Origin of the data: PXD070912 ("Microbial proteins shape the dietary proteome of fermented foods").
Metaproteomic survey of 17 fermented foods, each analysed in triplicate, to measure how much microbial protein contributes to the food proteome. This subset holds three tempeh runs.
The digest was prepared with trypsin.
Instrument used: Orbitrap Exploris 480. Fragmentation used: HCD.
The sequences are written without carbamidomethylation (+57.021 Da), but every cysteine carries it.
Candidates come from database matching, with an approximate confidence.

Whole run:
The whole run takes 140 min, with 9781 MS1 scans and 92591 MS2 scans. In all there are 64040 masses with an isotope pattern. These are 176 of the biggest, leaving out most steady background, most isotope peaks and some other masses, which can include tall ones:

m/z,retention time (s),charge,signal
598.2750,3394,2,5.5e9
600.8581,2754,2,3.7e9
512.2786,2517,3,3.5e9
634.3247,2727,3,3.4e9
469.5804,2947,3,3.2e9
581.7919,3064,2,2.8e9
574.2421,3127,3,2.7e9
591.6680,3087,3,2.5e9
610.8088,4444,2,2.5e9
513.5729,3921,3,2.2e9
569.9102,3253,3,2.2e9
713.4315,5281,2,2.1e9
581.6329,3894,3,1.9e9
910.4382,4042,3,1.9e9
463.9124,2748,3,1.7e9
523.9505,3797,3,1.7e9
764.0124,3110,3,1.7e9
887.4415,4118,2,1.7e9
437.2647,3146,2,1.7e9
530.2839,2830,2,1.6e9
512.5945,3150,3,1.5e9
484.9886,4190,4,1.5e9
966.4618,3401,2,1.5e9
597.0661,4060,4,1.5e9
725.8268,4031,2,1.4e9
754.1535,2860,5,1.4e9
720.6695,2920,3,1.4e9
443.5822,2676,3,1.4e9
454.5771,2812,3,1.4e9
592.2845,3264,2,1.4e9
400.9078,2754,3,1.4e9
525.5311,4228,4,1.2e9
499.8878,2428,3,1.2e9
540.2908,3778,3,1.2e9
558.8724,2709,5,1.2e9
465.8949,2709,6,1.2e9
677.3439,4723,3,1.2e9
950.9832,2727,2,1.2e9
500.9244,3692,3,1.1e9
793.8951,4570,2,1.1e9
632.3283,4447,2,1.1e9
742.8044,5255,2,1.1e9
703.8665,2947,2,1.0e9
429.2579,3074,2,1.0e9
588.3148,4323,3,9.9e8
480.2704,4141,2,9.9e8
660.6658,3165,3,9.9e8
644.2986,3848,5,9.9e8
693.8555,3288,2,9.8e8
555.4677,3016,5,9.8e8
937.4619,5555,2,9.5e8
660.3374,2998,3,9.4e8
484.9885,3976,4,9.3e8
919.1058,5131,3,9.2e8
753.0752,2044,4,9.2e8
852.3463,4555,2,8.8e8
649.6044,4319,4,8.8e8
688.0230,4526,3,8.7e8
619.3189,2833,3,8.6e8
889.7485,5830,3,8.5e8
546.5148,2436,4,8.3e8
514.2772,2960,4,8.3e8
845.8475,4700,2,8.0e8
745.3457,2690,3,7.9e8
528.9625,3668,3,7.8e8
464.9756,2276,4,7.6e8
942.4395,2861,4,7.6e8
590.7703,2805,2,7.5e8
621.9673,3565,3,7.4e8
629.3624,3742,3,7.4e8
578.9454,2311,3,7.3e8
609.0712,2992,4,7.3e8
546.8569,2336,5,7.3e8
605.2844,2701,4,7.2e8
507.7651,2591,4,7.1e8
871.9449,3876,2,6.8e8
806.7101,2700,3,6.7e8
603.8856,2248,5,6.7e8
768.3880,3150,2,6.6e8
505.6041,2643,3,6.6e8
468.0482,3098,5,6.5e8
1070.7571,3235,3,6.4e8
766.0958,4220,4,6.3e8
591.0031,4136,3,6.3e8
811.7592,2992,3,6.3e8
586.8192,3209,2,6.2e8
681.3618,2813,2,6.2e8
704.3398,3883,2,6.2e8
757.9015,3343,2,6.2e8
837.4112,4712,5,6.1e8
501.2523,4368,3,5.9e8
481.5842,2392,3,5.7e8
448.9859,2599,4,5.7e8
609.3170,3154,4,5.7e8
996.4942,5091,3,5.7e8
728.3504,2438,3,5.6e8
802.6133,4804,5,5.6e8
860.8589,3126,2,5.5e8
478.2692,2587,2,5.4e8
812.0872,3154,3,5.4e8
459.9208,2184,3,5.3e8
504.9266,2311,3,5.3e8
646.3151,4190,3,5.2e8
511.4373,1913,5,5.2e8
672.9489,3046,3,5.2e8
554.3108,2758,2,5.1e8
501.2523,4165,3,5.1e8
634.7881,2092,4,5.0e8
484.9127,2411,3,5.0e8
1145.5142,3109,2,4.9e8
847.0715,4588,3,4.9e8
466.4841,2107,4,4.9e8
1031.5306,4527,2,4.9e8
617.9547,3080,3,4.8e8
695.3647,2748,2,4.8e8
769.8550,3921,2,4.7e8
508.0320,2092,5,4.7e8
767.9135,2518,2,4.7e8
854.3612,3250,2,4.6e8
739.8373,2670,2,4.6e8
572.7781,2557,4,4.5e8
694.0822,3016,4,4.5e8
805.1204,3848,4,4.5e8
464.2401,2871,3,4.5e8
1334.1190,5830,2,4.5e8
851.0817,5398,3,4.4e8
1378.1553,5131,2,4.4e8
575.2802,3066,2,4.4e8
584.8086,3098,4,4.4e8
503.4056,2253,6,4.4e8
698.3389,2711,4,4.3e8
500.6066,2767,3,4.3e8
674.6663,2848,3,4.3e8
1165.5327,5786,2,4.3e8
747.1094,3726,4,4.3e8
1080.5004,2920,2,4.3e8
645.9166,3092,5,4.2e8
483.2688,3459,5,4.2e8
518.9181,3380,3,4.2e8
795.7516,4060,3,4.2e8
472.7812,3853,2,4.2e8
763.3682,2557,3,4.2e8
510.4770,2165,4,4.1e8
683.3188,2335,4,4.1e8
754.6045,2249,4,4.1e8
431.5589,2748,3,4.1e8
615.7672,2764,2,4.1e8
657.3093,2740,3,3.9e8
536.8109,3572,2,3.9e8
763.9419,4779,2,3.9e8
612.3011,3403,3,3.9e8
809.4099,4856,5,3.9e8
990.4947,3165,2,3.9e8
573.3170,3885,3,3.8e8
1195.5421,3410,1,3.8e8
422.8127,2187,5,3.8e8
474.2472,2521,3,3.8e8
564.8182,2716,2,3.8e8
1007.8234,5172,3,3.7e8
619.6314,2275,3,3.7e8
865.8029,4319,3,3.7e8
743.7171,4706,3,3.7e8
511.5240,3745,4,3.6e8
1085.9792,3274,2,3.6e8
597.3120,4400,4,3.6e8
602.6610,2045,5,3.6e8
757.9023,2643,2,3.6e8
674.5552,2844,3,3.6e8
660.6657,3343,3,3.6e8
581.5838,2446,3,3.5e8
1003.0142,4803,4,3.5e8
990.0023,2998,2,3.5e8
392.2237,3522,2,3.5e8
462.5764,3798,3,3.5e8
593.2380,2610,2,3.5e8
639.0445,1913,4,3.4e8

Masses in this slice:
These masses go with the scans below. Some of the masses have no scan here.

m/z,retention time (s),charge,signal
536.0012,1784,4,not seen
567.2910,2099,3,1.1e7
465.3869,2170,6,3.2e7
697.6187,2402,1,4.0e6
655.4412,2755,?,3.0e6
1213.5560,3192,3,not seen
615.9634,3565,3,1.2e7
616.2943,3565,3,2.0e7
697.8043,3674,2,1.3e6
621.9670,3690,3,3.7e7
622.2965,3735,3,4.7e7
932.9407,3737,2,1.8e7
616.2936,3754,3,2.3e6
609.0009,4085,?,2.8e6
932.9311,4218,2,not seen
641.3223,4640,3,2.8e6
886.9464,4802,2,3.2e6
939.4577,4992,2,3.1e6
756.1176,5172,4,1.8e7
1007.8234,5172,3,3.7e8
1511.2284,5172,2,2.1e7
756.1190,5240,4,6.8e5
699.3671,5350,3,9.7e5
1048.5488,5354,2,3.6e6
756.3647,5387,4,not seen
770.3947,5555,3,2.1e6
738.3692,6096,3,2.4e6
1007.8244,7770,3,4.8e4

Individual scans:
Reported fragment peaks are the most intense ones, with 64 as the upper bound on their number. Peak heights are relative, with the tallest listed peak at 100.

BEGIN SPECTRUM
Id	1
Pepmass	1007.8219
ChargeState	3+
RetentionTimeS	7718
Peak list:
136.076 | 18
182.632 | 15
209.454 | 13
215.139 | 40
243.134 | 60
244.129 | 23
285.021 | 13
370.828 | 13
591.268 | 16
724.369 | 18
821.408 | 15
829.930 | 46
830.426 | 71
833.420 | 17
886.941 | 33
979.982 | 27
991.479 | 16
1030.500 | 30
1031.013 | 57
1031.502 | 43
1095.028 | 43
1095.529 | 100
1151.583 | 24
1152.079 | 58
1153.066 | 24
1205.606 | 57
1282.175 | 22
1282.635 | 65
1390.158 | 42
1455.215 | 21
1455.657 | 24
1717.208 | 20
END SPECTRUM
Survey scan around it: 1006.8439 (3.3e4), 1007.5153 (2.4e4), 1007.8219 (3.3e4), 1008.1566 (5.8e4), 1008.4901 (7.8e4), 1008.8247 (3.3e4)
Leading candidate: IESEGGFIETWNPNNKPFQCAGVALSR
Estimated confidence: 90%
Peak assignments: a2 215.139; b2 243.134; y13^2 724.369; y15-NH3^2 821.408; y15^2 829.930; y15^2 isotope 830.426; b8 833.420; y16^2 886.941; y17^2 979.982; y18^2 1030.500; b19^2 1095.028; b19^2 isotope 1095.529; y20^2 1151.583; y20^2 isotope 1152.079; y11 1205.606; y25^2 1390.158

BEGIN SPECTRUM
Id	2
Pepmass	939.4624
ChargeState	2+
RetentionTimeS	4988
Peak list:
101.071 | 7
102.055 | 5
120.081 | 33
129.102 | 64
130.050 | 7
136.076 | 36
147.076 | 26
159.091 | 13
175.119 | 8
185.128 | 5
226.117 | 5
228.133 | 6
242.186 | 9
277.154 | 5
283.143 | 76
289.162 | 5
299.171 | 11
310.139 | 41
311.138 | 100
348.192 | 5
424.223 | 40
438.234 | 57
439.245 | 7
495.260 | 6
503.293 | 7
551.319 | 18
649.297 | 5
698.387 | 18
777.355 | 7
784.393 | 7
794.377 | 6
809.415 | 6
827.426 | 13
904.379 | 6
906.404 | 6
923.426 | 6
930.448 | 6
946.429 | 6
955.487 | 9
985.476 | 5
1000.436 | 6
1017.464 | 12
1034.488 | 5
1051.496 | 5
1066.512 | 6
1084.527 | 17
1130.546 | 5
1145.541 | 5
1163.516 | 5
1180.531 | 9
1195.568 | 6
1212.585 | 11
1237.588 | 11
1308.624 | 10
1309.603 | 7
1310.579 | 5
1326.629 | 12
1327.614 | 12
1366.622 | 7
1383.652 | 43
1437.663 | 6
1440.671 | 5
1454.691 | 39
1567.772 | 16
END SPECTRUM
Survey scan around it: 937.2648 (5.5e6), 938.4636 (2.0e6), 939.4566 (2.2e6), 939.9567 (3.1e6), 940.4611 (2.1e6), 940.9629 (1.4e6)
Leading candidate: FYLAGNQEQEFLKYQ
Estimated confidence: 99%
Peak assignments: imm(Q) 101.071; imm(E) 102.055; imm(F) 120.081; y1-NH3 130.050; imm(Y) 136.076; y1 147.076; int. LA 185.128; int. LK 242.186; int. YL 277.154; a2 283.143; y2 310.139; b2 311.138; int. YLA 348.192; b3 424.223; y3 438.234; b4 495.260; y4 551.319; b6-NH3 649.297; y5 698.387; b7-NH3 777.355; y13^2 784.393; b7 794.377; y6-H2O 809.415; y6 827.426; b8-NH3 906.404; b8 923.426; parent-H2O^2 930.448; y7 955.487; b9 1051.496; y8-H2O 1066.512; y8 1084.527; b10 1180.531; y9-NH3 1195.568; y9 1212.585; y10-H2O 1308.624; b11-NH3 1310.579; y10 1326.629; y11-NH3 1366.622; y11 1383.652; y12-NH3 1437.663; b12 1440.671; y12 1454.691; y13 1567.772

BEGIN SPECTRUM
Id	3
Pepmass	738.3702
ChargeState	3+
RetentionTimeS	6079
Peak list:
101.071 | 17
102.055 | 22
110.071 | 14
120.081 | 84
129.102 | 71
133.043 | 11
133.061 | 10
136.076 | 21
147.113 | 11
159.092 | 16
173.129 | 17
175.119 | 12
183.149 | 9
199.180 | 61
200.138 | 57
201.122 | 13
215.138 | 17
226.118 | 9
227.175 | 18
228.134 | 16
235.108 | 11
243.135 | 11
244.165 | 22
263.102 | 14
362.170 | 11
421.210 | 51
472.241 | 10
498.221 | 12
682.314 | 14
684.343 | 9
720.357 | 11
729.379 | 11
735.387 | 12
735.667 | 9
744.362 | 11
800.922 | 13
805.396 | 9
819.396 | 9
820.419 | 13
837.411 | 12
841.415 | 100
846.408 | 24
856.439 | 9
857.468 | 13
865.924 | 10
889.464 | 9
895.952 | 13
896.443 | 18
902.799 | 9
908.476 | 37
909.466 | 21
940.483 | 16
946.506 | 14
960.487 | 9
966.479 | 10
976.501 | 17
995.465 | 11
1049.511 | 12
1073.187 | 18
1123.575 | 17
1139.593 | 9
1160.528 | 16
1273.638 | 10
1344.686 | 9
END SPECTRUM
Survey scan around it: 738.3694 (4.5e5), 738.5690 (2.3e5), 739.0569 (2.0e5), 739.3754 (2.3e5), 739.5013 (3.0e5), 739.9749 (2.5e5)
Leading candidate: unknown

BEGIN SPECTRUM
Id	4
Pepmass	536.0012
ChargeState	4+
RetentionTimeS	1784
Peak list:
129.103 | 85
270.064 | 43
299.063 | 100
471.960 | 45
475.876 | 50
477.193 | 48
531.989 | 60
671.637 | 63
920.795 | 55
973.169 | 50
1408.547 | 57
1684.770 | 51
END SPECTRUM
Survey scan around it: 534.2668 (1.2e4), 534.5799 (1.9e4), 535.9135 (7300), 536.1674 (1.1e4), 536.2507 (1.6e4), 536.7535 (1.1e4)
Leading candidate: KGDRAQFSSDDGSLDATNTR
Estimated confidence: 25%
Peak assignments: y19^3 671.637; y16 1684.770

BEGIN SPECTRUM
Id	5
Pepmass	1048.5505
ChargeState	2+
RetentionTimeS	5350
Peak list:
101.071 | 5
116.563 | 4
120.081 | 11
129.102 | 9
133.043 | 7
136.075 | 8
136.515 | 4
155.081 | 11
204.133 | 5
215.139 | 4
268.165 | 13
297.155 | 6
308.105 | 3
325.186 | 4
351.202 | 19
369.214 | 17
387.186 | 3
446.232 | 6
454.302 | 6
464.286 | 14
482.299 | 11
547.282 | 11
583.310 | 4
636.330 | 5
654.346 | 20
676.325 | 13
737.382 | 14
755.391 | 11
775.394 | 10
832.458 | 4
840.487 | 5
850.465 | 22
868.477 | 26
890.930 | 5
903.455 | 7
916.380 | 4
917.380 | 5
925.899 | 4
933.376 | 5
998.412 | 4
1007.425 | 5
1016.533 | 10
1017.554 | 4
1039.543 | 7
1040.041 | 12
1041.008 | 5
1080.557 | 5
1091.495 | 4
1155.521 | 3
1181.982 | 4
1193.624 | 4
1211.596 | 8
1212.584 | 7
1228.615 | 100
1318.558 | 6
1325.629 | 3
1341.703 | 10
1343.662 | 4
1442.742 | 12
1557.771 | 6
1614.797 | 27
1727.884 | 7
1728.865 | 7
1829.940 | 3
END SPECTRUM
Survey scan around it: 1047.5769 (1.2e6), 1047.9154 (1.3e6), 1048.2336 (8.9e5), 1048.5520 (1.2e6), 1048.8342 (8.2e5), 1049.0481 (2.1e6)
Leading candidate: PGLTIGDTIPDLQVETNQGK
Estimated confidence: 80%
Also possible: PGITIGDTIPDLQVETNQGK, 15%
The I/L forms fit the peaks equally well.
Peak assignments (top candidate): imm(Q) 101.071; y1-H2O 129.102; b2 155.081; y2 204.133; int. LT 215.139; b3 268.165; b4-H2O 351.202; b4 369.214; int. TIGD 387.186; y4 446.232; a5 454.302; b5-H2O 464.286; b5 482.299; y5 547.282; b7-H2O 636.330; b7 654.346; y6 676.325; b8-H2O 737.382; b8 755.391; y7 775.394; a9 840.487; b9-H2O 850.465; b9 868.477; y8 903.455; y9 1016.533; parent-H2O^2 1039.543; parent-NH3^2 1040.041; b11 1080.557; b12 1193.624; y11-NH3 1211.596; y11 1228.615; y12 1341.703; y13 1442.742; y14 1557.771; y15 1614.797; y16 1727.884

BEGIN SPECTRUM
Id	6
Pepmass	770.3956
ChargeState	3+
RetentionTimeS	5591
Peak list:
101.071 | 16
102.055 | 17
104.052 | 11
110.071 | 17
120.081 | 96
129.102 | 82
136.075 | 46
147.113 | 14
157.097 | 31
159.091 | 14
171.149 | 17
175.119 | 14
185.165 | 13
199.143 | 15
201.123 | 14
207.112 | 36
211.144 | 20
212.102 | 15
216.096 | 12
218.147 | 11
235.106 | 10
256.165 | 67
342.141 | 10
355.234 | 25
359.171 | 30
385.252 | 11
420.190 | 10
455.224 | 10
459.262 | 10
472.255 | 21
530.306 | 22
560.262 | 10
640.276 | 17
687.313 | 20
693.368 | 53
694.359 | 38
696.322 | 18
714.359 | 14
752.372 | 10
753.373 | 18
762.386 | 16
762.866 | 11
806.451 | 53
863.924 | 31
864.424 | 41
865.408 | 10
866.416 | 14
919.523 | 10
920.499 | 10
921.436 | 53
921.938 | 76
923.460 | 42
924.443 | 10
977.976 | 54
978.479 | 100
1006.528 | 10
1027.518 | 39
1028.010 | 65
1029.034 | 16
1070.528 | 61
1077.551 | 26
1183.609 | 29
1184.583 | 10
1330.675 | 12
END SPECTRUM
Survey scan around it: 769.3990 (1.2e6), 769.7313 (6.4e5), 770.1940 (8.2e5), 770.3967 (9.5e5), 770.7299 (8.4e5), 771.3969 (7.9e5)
Leading candidate: GVVVIDGSTVRDFVNDEAAFAK
Estimated confidence: 90%
Peak assignments: imm(E) 102.055; imm(F) 120.081; a2 129.102; y1 147.113; b2 157.097; y2-NH3 201.123; y2 218.147; b3 256.165; b4 355.234; y16^2 863.924; y16^2 isotope 864.424; y8 865.408; y17^2 921.436; y17^2 isotope 921.938; y18^2 977.976; y18^2 isotope 978.479; y19^2 1027.518; y19^2 isotope 1028.010

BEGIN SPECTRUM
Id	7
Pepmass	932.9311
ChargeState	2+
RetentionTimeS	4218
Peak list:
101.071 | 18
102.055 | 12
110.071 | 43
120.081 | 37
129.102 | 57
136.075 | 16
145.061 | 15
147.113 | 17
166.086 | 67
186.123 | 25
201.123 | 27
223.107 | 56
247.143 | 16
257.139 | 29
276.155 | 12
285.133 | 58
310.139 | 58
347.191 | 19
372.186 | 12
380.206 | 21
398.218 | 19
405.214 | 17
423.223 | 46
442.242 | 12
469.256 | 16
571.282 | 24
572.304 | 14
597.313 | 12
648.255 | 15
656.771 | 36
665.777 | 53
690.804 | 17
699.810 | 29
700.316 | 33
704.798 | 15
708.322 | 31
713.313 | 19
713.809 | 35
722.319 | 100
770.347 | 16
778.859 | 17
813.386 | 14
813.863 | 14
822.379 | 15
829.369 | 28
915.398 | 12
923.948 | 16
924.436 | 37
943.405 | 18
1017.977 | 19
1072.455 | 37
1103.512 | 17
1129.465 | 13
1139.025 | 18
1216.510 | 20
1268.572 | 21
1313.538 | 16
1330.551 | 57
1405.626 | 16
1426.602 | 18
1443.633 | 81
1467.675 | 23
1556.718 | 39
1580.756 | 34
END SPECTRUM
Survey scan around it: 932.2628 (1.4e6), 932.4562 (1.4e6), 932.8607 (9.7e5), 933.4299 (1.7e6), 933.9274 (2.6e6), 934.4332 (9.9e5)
Leading candidate: HFLAQSFN(+0.98)TNEDIAEK
Estimated confidence: 40%
Also possible: HFLAQSFNTN(+0.98)EDIAEK, 40%
The peaks do not settle the modification site.
Peak assignments (top candidate): imm(Q) 101.071; imm(E) 102.055; imm(H) 110.071; imm(F) 120.081; y1-H2O 129.102; y1 147.113; a2 257.139; y2 276.155; b2 285.133; y3 347.191; b3-H2O 380.206; b3 398.218; b4 469.256; b5 597.313; parent-H2O^2 923.948; parent-NH3^2 924.436; y11 1268.572; b12 1405.626; y13 1467.675; y14 1580.756

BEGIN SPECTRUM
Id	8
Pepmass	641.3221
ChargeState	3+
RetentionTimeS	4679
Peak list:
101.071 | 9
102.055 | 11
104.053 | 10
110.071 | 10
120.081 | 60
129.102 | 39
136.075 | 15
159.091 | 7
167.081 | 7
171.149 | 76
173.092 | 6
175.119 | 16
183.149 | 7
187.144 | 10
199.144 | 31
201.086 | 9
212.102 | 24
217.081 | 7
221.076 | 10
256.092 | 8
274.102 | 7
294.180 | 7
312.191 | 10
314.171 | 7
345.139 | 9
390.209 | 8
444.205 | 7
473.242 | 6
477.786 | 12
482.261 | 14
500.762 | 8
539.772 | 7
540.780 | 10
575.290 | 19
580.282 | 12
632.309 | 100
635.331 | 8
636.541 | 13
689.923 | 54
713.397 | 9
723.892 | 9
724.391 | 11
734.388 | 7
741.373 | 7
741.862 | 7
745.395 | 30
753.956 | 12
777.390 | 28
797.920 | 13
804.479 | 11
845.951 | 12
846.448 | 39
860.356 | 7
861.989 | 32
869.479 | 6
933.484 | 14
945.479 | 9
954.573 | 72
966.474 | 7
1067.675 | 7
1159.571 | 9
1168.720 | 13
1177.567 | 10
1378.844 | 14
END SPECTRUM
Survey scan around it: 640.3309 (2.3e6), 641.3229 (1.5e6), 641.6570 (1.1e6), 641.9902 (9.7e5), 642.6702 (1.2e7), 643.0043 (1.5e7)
Leading candidate: PNPKVFFDMTIGGQSAGR
Estimated confidence: 90%
Peak assignments: imm(Q) 101.071; imm(M) 104.053; imm(F) 120.081; y1 175.119; b2 212.102; y4 390.209; b8^2 473.242; y6 575.290; b10-H2O^2 580.282; y7 632.309; int. PKVFFD 734.388; y8 745.395; y9 846.448; b8 945.479; b10 1177.567

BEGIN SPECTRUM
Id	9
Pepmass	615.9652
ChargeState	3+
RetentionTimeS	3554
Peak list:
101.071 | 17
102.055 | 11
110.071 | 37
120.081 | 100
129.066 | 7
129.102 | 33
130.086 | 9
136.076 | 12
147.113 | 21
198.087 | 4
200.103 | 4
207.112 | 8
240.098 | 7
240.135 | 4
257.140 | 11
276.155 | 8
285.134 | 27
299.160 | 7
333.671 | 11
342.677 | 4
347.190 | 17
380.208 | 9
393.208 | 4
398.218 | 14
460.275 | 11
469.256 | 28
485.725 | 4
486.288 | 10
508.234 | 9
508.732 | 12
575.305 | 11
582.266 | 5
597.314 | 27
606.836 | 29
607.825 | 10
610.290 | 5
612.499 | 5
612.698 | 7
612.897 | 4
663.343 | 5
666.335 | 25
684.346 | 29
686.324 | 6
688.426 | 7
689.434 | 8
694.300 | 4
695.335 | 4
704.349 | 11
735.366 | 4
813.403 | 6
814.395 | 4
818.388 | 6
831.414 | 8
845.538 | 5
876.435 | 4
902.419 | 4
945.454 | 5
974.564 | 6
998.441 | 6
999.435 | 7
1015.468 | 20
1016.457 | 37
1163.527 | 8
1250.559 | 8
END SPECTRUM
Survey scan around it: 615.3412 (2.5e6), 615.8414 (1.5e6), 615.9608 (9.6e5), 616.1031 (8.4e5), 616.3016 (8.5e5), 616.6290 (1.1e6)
Leading candidate: HFLAQSFNT(-18.01)NEDIAEK
Estimated confidence: 90%
Peak assignments: imm(Q) 101.071; imm(E) 102.055; imm(H) 110.071; imm(F) 120.081; y1-H2O 129.102; y1-NH3 130.086; y1 147.113; int. NT(-18.01) 198.087; int. AQ 200.103; a2 257.140; y2 276.155; b2 285.134; b5^2 299.160; b6-H2O^2 333.671; b6^2 342.677; y3 347.190; b3-H2O 380.208; b3 398.218; y4 460.275; b4 469.256; y9^2 508.234; y5 575.305; b5 597.314; parent-NH3^3 610.290; b6-H2O 666.335; b6 684.346; y6 704.349; b7-H2O 813.403; b7-NH3 814.395; y7 818.388; b7 831.414; b8 945.454; y9-NH3 998.441; y9 1015.468

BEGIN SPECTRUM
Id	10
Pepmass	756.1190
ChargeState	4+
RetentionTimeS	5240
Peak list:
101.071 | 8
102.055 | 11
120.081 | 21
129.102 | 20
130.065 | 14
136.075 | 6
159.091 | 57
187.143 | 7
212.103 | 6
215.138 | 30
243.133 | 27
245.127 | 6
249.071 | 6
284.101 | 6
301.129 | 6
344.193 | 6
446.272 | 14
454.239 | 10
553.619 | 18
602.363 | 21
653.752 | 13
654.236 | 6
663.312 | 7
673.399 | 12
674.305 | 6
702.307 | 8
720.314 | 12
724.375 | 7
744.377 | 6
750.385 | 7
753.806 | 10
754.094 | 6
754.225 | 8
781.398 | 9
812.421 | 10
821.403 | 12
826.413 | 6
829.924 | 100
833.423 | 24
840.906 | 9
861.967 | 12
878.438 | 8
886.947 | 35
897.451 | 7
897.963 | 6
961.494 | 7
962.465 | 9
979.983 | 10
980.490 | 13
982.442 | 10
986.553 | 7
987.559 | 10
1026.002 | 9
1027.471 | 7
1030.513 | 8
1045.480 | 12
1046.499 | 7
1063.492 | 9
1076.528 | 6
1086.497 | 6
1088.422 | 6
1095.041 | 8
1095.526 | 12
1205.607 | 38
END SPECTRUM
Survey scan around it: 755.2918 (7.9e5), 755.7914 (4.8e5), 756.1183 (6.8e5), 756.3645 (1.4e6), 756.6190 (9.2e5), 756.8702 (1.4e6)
The same neutral mass as scan 1, in a different charge state, but 41 min earlier. Recurring here: that scan's b2, y11, y13^2, y15^2, y16^2, y17^2 and y18^2.
Leading candidate: IESEGGFIETWNPNNKPFQCAGVALSR
Estimated confidence: 99%
Peak assignments: imm(Q) 101.071; imm(E) 102.055; imm(F) 120.081; imm(W) 159.091; int. NP 212.103; a2 215.138; b2 243.133; y2-NH3 245.127; int. WN 301.129; y4 446.272; int. PNNK 454.239; y15^3 553.619; y6 602.363; y7 673.399; b7-H2O 702.307; b7 720.314; y13^2 724.375; y14^2 781.398; y15-NH3^2 821.403; y15^2 829.924; y8 833.423; y16-NH3^2 878.438; y16^2 886.947; y9 961.494; y17^2 979.983; y17^2 isotope 980.490; y18^2 1030.513; b10-H2O 1045.480; b10 1063.492; b19-NH3^2 1086.497; y19^2 1095.041; y11 1205.607

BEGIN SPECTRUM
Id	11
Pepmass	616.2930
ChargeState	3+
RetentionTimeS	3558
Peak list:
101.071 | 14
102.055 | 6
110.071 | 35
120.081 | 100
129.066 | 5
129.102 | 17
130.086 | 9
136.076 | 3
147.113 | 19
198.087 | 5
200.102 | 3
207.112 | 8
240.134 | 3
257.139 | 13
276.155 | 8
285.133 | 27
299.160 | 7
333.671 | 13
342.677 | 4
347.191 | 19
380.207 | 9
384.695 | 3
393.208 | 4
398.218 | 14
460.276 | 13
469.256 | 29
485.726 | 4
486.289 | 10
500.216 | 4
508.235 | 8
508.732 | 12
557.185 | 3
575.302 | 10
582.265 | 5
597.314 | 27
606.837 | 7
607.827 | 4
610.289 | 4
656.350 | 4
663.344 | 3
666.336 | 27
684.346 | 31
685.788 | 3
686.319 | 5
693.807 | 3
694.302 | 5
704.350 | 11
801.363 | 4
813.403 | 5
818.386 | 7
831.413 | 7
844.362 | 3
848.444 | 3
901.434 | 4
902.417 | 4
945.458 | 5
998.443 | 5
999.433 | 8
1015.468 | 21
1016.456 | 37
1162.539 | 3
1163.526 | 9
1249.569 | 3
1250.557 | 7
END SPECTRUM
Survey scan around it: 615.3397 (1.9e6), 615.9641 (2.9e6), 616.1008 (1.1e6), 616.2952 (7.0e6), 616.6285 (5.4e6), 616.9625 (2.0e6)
Leading candidate: HFLAQSFNTN(-17.03)EDIAEK
Estimated confidence: 50%
Also possible: HFLAQSFN(-17.03)TNEDIAEK, 10%
The peaks do not settle the modification site.
Peak assignments (top candidate): imm(Q) 101.071; imm(E) 102.055; imm(H) 110.071; imm(F) 120.081; y1-H2O 129.102; y1-NH3 130.086; y1 147.113; int. AQ 200.102; a2 257.139; y2 276.155; b2 285.133; b5^2 299.160; b6-H2O^2 333.671; b6^2 342.677; y3 347.191; b3-H2O 380.207; b3 398.218; y4 460.276; b4 469.256; y9-NH3^2 500.216; y9^2 508.732; y5 575.302; y10^2 582.265; b5 597.314; parent-H2O^3 610.289; a6 656.350; b6-H2O 666.336; b6 684.346; b12-NH3^2 685.788; b12^2 694.302; y6 704.350; y7 801.363; b7-H2O 813.403; b7 831.413; y8 902.417; b8 945.458; y9-H2O 998.443; y9-NH3 999.433; y9 1016.456; y10 1163.526; y11 1250.557

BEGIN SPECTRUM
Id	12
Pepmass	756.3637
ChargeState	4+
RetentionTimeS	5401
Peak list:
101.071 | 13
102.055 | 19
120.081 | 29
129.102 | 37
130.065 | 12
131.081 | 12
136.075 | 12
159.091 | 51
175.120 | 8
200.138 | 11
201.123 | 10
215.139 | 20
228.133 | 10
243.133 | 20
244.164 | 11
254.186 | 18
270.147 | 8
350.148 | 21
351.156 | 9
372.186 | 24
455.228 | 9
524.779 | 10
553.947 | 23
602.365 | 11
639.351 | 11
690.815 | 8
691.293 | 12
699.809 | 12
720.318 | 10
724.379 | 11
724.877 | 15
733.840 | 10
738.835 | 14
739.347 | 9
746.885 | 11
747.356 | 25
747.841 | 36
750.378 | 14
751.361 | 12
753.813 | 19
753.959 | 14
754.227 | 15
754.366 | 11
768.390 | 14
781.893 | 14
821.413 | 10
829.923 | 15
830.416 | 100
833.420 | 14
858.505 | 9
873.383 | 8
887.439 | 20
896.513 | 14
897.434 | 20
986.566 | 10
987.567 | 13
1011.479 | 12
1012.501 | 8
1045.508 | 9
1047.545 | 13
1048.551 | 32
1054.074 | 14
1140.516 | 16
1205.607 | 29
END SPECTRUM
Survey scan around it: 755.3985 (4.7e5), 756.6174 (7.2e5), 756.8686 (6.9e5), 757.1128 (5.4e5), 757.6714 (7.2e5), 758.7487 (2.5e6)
Relative to scan 10, the neutral mass is about 0.98 Da heavier. Shared peaks include scan 10's b2, b7, y6, y11 and y13^2. Moved by the same mass, divided by the ion's charge: that scan's y14^2 to 781.893, y15^2 to 830.416, y15^3 to 553.947, y16^2 to 887.439.
Leading candidate: IESEGGFIETWNPN(+0.98)NKPFQCAGVALSR
Estimated confidence: 75%
Also possible: IESEGGFIETWNPNN(+0.98)KPFQCAGVALSR, 10%
The peaks do not settle the modification site.
Peak assignments (top candidate): imm(Q) 101.071; imm(E) 102.055; imm(F) 120.081; imm(W) 159.091; y1 175.120; a2 215.139; int. AGV 228.133; b2 243.133; int. PN(+0.98)NK 455.228; y15^3 553.947; y6 602.365; b7 720.318; y13^2 724.379; y13^2 isotope 724.877; y20^3 768.390; y14^2 781.893; y15-H2O^2 821.413; y15^2 830.416; b8 833.420; y16^2 887.439; y11 1205.607

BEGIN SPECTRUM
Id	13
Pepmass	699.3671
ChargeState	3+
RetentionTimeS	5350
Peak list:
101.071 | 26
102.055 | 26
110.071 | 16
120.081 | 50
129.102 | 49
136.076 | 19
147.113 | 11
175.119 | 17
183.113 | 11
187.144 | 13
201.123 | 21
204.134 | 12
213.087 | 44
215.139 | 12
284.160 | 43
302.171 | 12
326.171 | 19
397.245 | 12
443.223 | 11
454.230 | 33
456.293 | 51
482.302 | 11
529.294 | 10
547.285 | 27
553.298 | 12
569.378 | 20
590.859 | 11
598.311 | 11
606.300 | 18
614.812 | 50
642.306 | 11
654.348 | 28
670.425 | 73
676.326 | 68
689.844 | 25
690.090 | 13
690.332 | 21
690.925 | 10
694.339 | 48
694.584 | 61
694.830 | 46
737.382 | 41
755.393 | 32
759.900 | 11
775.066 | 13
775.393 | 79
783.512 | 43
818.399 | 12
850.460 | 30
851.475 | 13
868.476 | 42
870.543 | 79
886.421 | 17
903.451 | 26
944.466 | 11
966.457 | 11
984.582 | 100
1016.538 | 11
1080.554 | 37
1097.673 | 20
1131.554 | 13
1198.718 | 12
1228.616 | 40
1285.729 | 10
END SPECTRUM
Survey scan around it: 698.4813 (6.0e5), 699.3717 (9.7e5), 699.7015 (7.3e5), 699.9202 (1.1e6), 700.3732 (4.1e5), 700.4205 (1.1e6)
Leading candidate: PGLTIGDTIPDLQVETNQGK
Estimated confidence: 80%
Also possible: PGITIGDTIPDLQVETNQGK, 15%
The I/L forms fit the peaks equally well.
Peak assignments (top candidate): imm(Q) 101.071; imm(E) 102.055; y1-H2O 129.102; y1 147.113; y2 204.134; int. IPD 326.171; y8-H2O^2 443.223; int. PDLQ 454.230; b5 482.302; y5 547.285; int. PDLQV 553.298; y11-NH3^2 606.300; y11^2 614.812; b7 654.348; y6 676.326; b8-H2O 737.382; b8 755.393; y7 775.393; b9-H2O 850.460; b9 868.476; y8-NH3 886.421; y8 903.451; y9 1016.538; b11 1080.554; y10 1131.554; y11 1228.616
Probably mixed in: ISTLNSLTLPALR (2+, m/z 699.92): y1 175.119; b2 201.123; b3 302.171; y4 456.293; b5 529.294; y5 569.378; y6 670.425; y7 783.512; y8 870.543; y9 984.582; y10 1097.673; y11 1198.718

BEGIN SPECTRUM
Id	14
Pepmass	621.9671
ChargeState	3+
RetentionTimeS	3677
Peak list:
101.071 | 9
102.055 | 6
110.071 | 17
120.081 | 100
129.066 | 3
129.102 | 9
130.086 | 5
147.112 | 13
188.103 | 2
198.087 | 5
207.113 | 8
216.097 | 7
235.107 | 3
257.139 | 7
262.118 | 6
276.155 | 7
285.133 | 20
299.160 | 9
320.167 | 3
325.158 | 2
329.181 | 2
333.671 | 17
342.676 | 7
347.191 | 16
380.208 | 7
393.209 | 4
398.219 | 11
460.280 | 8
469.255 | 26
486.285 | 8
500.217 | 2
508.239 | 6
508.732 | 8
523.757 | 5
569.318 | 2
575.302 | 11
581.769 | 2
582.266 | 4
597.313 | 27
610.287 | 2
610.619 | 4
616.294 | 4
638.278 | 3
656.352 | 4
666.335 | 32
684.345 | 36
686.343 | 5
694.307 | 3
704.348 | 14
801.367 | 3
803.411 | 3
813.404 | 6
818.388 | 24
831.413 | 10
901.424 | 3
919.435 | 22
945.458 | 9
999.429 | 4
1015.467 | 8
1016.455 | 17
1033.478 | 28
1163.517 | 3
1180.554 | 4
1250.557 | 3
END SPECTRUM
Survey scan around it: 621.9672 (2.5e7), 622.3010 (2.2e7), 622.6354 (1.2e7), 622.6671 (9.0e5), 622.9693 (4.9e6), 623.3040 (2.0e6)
Against scan 9, the neutral mass is about 18.01 Da heavier. Recurring here: scan 9's b8, y1, y2, y3, y4, y5, y6 and y7. Moved by the same mass: scan 9's y9 to 1033.478.
Leading candidate: HFLAQSFNTNEDIAEK
Estimated confidence: 99%
Peak assignments: imm(Q) 101.071; imm(E) 102.055; imm(H) 110.071; imm(F) 120.081; y1-H2O 129.102; y1-NH3 130.086; y1 147.112; int. QS-CO 188.103; int. QS-H2O 198.087; int. SF-CO 207.113; int. QS 216.097; int. SF 235.107; a2 257.139; int. FN 262.118; y2 276.155; b2 285.133; b5^2 299.160; y3-H2O 329.181; b6-H2O^2 333.671; b6^2 342.676; y3 347.191; b3-H2O 380.208; b3 398.219; y4 460.280; b4 469.255; y9-H2O^2 508.239; y9-NH3^2 508.732; b9^2 523.757; a5 569.318; y5 575.302; y10-H2O^2 581.769; y10-NH3^2 582.266; b5 597.313; parent-NH3^3 616.294; a6 656.352; b6-H2O 666.335; b6 684.345; y6 704.348; y7-NH3 801.367; b7-H2O 813.404; y7 818.388; b7 831.413; y8-H2O 901.424; y8 919.435; b8 945.458; y9-H2O 1015.467; y9-NH3 1016.455; y9 1033.478; y10-NH3 1163.517; y10 1180.554; y11-NH3 1250.557

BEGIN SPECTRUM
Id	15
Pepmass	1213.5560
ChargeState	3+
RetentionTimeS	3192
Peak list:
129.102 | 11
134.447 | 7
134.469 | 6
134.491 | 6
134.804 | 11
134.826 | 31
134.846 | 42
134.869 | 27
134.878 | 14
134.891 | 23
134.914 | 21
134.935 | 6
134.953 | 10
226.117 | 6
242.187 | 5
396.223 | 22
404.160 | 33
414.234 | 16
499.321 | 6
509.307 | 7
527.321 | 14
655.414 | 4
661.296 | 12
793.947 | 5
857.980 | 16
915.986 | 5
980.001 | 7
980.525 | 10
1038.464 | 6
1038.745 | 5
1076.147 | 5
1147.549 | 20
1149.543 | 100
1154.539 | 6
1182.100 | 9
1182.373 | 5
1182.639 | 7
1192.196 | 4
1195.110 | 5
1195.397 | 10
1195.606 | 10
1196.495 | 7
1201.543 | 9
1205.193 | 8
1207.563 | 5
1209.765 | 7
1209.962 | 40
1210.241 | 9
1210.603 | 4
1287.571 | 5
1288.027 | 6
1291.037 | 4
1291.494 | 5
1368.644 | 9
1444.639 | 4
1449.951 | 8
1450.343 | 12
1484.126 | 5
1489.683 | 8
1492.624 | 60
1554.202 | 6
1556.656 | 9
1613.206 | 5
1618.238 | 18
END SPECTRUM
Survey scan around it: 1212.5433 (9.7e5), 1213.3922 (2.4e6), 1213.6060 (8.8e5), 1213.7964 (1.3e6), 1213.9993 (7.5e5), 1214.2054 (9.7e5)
Leading candidate: GGLSVIKPPTDEQQQRPQEEEEEEEDEKPQC
Estimated confidence: 60%
Peak assignments: b5-H2O 396.223; y3 404.160; b5 414.234; a6 499.321; b6-H2O 509.307; b6 527.321; b7 655.414; y5 661.296; b18^2 980.525; parent-H2O^3 1207.563; y24-NH3^2 1484.126; b26^2 1489.683; y24^2 1492.624; b27^2 1554.202; y25^2 1556.656; y26^2 1613.206; b28^2 1618.238

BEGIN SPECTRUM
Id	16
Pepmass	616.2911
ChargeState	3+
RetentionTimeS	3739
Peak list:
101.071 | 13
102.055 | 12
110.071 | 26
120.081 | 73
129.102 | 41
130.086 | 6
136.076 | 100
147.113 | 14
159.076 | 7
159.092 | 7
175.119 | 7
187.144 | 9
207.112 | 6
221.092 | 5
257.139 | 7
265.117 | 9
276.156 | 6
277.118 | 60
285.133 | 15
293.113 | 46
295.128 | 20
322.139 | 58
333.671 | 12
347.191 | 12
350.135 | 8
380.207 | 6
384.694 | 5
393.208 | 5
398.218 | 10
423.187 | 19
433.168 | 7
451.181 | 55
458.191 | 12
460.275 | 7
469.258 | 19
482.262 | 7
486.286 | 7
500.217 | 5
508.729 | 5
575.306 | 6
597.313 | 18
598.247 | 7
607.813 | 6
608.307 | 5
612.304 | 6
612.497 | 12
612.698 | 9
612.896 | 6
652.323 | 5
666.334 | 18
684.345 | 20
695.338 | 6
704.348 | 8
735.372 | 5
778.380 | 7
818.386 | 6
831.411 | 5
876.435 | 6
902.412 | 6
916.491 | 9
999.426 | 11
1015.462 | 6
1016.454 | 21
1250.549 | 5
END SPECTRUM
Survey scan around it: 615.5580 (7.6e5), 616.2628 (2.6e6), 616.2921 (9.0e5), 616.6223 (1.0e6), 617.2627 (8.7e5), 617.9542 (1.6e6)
Compared with scan 14, the neutral mass is about 17.03 Da lighter. Recurring here: that scan's b7, y1, y2, y3, y4, y5, y6 and y7. Shifted by that mass: that scan's y9 to 1016.454.
Leading candidate: HFLAQSFN(-17.03)TNEDIAEK
Estimated confidence: 60%
Also possible: HFLAQSFNTN(-17.03)EDIAEK, 10%
The peaks do not settle the modification site.
Peak assignments (top candidate): imm(Q) 101.071; imm(E) 102.055; imm(H) 110.071; imm(F) 120.081; y1-H2O 129.102; y1-NH3 130.086; y1 147.113; a2 257.139; y2 276.156; b2 285.133; b6-H2O^2 333.671; y3 347.191; b3-H2O 380.207; b3 398.218; int. SFN(-17.03)T 433.168; y4 460.275; b4 469.258; y9-NH3^2 500.217; y9^2 508.729; y5 575.306; b5 597.313; b6-H2O 666.334; b6 684.345; y6 704.348; y7 818.386; b7 831.411; y8-NH3 902.412; y9-NH3 999.426; y9 1016.454; y11 1250.549

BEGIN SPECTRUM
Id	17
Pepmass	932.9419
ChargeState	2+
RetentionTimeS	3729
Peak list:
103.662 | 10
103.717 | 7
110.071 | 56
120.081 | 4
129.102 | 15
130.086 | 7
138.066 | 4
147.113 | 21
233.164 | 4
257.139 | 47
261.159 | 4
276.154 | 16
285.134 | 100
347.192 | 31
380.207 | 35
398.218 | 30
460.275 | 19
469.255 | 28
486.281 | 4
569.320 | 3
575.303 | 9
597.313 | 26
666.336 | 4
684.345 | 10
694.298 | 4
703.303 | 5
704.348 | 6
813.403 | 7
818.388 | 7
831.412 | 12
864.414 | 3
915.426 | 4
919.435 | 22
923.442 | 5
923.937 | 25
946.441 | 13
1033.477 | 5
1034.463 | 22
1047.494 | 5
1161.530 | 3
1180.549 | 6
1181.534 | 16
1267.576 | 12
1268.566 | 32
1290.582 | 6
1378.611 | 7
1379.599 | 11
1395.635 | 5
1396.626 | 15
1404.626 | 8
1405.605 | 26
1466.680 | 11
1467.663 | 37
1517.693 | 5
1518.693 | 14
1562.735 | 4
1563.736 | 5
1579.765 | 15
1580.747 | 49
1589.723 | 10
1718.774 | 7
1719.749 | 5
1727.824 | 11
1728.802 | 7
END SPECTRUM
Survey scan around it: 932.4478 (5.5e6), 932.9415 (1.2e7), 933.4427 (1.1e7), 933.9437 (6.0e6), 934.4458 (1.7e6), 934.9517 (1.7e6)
Against scan 14, this peptide measures about 0.99 Da heavier. Shared peaks include that scan's y1, y2, y3, y4, y5, y6, y7 and y8. Moved by the same mass: scan 14's b8 to 946.441, y9 to 1034.463, y10 to 1181.534.
Leading candidate: HFLAQSFN(+0.98)TNEDIAEK
Estimated confidence: 99%
Peak assignments: imm(H) 110.071; imm(F) 120.081; y1-H2O 129.102; y1-NH3 130.086; y1 147.113; int. FL-CO 233.164; a2 257.139; int. FL 261.159; y2 276.154; b2 285.134; y3 347.192; b3-H2O 380.207; b3 398.218; y4 460.275; b4 469.255; a5 569.320; y5 575.303; b5 597.313; b6-H2O 666.336; b6 684.345; b12-H2O^2 694.298; b12^2 703.303; y6 704.348; b7-H2O 813.403; y7 818.388; b7 831.412; y15^2 864.414; y8 919.435; parent-H2O^2 923.937; b8 946.441; y9 1034.463; b9 1047.494; b10 1161.530; y10 1181.534; y11 1268.566; b11 1290.582; y12-H2O 1378.611; y12-NH3 1379.599; y12 1396.626; b12 1405.605; y13 1467.663; b13 1518.693; y14-H2O 1562.735; y14-H2O isotope 1563.736; y14 1580.747; b14 1589.723; b15 1718.774; y15 1727.824

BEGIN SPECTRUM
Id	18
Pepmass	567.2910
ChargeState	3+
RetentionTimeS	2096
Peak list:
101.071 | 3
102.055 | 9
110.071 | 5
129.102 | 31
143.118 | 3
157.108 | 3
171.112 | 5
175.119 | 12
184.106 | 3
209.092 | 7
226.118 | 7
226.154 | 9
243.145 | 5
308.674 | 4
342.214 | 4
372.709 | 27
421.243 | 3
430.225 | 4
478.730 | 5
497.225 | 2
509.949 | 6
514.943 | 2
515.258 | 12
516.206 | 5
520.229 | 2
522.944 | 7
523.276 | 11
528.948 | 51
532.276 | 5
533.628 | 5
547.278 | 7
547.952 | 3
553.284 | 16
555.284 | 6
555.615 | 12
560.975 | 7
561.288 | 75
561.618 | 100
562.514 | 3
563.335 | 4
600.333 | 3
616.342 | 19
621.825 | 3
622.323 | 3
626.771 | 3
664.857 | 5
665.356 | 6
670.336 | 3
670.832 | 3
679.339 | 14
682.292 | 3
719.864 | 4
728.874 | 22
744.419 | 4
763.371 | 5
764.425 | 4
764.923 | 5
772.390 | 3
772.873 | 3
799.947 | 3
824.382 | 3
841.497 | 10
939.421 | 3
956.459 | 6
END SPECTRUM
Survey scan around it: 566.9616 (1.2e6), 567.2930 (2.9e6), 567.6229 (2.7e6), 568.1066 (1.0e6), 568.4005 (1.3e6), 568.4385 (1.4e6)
Leading candidate: DAREAAARDAREAAAR
Estimated confidence: 90%
Peak assignments: imm(E) 102.055; y1-H2O 157.108; y1 175.119; y7^2 372.709; y8^2 430.225; b9^2 478.730; y15^3 528.948; parent-H2O^3 561.288; parent-NH3^3 561.618; y13-H2O^2 670.336; y13-NH3^2 670.832; y13^2 679.339; y7 744.419; b15^2 763.371; b9-NH3 939.421; b9 956.459

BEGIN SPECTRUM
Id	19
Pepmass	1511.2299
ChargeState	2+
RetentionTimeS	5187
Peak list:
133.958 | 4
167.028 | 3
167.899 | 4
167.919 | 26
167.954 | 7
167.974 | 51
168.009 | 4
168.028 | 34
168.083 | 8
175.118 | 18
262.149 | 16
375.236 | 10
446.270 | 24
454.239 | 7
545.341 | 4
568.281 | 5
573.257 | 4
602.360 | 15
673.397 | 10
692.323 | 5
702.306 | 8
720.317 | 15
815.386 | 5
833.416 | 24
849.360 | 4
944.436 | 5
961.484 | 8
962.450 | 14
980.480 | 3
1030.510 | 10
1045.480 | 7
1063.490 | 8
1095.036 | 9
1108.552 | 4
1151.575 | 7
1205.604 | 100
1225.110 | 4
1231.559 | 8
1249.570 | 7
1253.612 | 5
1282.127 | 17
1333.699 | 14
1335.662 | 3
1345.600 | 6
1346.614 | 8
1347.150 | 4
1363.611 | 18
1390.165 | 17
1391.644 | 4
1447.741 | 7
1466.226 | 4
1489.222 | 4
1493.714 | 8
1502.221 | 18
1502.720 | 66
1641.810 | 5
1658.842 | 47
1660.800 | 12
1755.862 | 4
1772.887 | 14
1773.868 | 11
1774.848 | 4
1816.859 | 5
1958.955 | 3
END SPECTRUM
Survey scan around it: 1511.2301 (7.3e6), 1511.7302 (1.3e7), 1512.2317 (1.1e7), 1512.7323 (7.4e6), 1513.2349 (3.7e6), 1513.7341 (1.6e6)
The same neutral mass as scan 1, at another charge, but 42 min earlier. Shared peaks include scan 1's y11, y18^2, y20^2 and y25^2.
Leading candidate: IESEGGFIETWNPNNKPFQCAGVALSR
Estimated confidence: 99%
Peak assignments: y1 175.118; y2 262.149; y3 375.236; y4 446.270; int. PNNK 454.239; y5 545.341; b6 573.257; y6 602.360; y7 673.397; a7 692.323; b7-H2O 702.306; b7 720.317; b8-H2O 815.386; b9-H2O 944.436; y9 961.484; b9 962.450; y18^2 1030.510; b10-H2O 1045.480; b10 1063.490; y10 1108.552; y20^2 1151.575; y11 1205.604; y21^2 1225.110; b11-H2O 1231.559; b11 1249.570; y22^2 1253.612; y23^2 1282.127; y12 1333.699; b12-H2O 1345.600; b12-H2O isotope 1346.614; b12 1363.611; y25^2 1390.165; y13 1447.741; parent-H2O^2 1502.221; parent-NH3^2 1502.720; y15-NH3 1641.810; y15 1658.842; y16-NH3 1755.862; y16 1772.887; b16 1816.859; y17 1958.955

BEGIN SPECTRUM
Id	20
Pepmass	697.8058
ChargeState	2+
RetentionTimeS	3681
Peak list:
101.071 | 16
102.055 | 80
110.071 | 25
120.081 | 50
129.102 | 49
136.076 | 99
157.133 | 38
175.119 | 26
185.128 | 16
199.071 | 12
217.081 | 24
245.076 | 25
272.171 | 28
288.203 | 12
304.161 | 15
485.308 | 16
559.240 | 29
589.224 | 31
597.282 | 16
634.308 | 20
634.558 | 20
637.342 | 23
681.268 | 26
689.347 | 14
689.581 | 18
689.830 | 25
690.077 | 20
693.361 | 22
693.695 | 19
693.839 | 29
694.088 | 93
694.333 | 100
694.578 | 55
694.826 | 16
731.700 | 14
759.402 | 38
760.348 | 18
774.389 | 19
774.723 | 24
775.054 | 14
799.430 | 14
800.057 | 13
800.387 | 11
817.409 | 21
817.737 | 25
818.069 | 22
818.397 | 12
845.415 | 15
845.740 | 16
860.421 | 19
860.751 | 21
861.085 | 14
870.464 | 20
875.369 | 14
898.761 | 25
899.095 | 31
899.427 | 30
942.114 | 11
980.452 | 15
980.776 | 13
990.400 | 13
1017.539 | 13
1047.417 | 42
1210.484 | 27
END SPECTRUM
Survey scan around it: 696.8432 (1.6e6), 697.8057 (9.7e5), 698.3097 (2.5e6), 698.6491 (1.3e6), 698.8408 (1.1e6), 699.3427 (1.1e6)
Leading candidate: ALYGDDYYVCR
Estimated confidence: 99%
Peak assignments: imm(Y) 136.076; a2 157.133; y1 175.119; b2 185.128; y4 597.282; y5 760.348; y6 875.369; y7 990.400; y8 1047.417; y9 1210.484

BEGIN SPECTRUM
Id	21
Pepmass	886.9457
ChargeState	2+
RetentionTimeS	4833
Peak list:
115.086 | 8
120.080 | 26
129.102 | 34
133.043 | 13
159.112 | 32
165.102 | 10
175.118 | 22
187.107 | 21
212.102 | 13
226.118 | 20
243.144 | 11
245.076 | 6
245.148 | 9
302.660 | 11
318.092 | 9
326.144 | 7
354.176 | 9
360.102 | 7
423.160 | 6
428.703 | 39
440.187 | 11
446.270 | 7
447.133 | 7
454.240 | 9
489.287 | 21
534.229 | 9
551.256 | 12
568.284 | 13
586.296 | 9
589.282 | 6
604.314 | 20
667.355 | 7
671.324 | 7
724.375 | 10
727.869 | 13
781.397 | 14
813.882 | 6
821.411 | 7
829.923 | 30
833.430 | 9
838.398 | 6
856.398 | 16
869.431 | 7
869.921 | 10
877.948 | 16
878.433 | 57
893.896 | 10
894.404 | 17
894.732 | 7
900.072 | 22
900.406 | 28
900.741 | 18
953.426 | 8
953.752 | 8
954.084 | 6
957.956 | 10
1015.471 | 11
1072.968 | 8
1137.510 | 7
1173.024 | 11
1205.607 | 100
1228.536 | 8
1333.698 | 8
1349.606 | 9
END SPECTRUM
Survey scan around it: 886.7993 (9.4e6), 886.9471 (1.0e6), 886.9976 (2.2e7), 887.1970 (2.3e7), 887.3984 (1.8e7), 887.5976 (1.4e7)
Against scan 1, this peptide measures about 1248.57 Da lighter. Shared peaks include scan 1's y11, y13^2 and y15^2.
Leading candidate: NPNNKPFQCAGVALSR
Estimated confidence: 99%
Peak assignments: imm(F) 120.080; imm(C(cam)) 133.043; y1 175.118; b2 212.102; int. NK 243.144; b3 326.144; b4-NH3 423.160; b4 440.187; y4 446.270; int. PNNK 454.240; b5-NH3 551.256; b5 568.284; y12^2 667.355; y13^2 724.375; y14^2 781.397; y15-NH3^2 821.411; y15^2 829.923; y8 833.430; parent-H2O^2 877.948; parent-NH3^2 878.433; y11 1205.607; b11 1228.536; y12 1333.698

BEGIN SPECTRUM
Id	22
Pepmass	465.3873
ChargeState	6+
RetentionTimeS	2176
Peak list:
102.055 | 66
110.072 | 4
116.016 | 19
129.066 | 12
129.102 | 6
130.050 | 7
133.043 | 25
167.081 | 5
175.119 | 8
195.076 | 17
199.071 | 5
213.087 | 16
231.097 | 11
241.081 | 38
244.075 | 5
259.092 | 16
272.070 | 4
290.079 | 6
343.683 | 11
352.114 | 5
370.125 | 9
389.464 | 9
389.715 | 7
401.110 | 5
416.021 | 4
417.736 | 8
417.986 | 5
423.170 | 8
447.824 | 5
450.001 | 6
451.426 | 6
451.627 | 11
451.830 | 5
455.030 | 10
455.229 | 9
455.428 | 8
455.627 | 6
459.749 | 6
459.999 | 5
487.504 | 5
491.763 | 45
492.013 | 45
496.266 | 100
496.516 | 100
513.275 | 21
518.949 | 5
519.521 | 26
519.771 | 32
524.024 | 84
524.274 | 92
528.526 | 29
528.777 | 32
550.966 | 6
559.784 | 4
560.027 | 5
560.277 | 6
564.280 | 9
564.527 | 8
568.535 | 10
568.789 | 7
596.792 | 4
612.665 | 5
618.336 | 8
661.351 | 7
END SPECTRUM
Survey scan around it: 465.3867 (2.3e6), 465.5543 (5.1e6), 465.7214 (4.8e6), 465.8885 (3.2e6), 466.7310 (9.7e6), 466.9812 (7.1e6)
Leading candidate: EEEECEEGQIPRPRPQHPERER
Estimated confidence: 75%
Peak assignments: a1 102.055; imm(H) 110.072; imm(C(cam)) 133.043; y1 175.119; a2 231.097; b2-H2O 241.081; b2 259.092; y5^2 343.683; b3-H2O 370.125; y12^3 518.949; y15^3 618.336; y16^3 661.351

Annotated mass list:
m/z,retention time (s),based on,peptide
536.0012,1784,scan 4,KGDRAQFSSDDGSLDATNTR (only a guess)
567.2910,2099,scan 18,DAREAAARDAREAAAR
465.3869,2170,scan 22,EEEECEEGQIPRPRPQHPERER (uncertain)
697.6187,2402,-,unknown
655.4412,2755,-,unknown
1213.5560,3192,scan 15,GGLSVIKPPTDEQQQRPQEEEEEEEDEKPQC (uncertain)
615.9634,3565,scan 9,HFLAQSFNT(-18.01)NEDIAEK
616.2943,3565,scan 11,HFLAQSFNTN(-17.03)EDIAEK (only a guess)
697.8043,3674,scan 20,ALYGDDYYVCR
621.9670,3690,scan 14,HFLAQSFNTNEDIAEK
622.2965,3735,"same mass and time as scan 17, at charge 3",HFLAQSFN(+0.98)TNEDIAEK
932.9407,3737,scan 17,HFLAQSFN(+0.98)TNEDIAEK
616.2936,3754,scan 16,HFLAQSFN(-17.03)TNEDIAEK (uncertain)
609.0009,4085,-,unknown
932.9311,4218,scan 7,HFLAQSFN(+0.98)TNEDIAEK (only a guess)
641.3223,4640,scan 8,PNPKVFFDMTIGGQSAGR
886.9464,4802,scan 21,NPNNKPFQCAGVALSR
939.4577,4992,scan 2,FYLAGNQEQEFLKYQ
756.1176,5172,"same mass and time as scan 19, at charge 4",IESEGGFIETWNPNNKPFQCAGVALSR
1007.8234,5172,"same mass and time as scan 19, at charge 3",IESEGGFIETWNPNNKPFQCAGVALSR
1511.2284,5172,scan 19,IESEGGFIETWNPNNKPFQCAGVALSR
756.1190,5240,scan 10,IESEGGFIETWNPNNKPFQCAGVALSR
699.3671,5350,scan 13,PGLTIGDTIPDLQVETNQGK (I or L uncertain)
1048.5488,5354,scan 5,PGLTIGDTIPDLQVETNQGK (I or L uncertain)
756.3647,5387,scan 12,IESEGGFIETWNPN(+0.98)NKPFQCAGVALSR (site uncertain)
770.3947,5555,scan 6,GVVVIDGSTVRDFVNDEAAFAK
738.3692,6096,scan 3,unknown
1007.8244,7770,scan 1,IESEGGFIETWNPNNKPFQCAGVALSR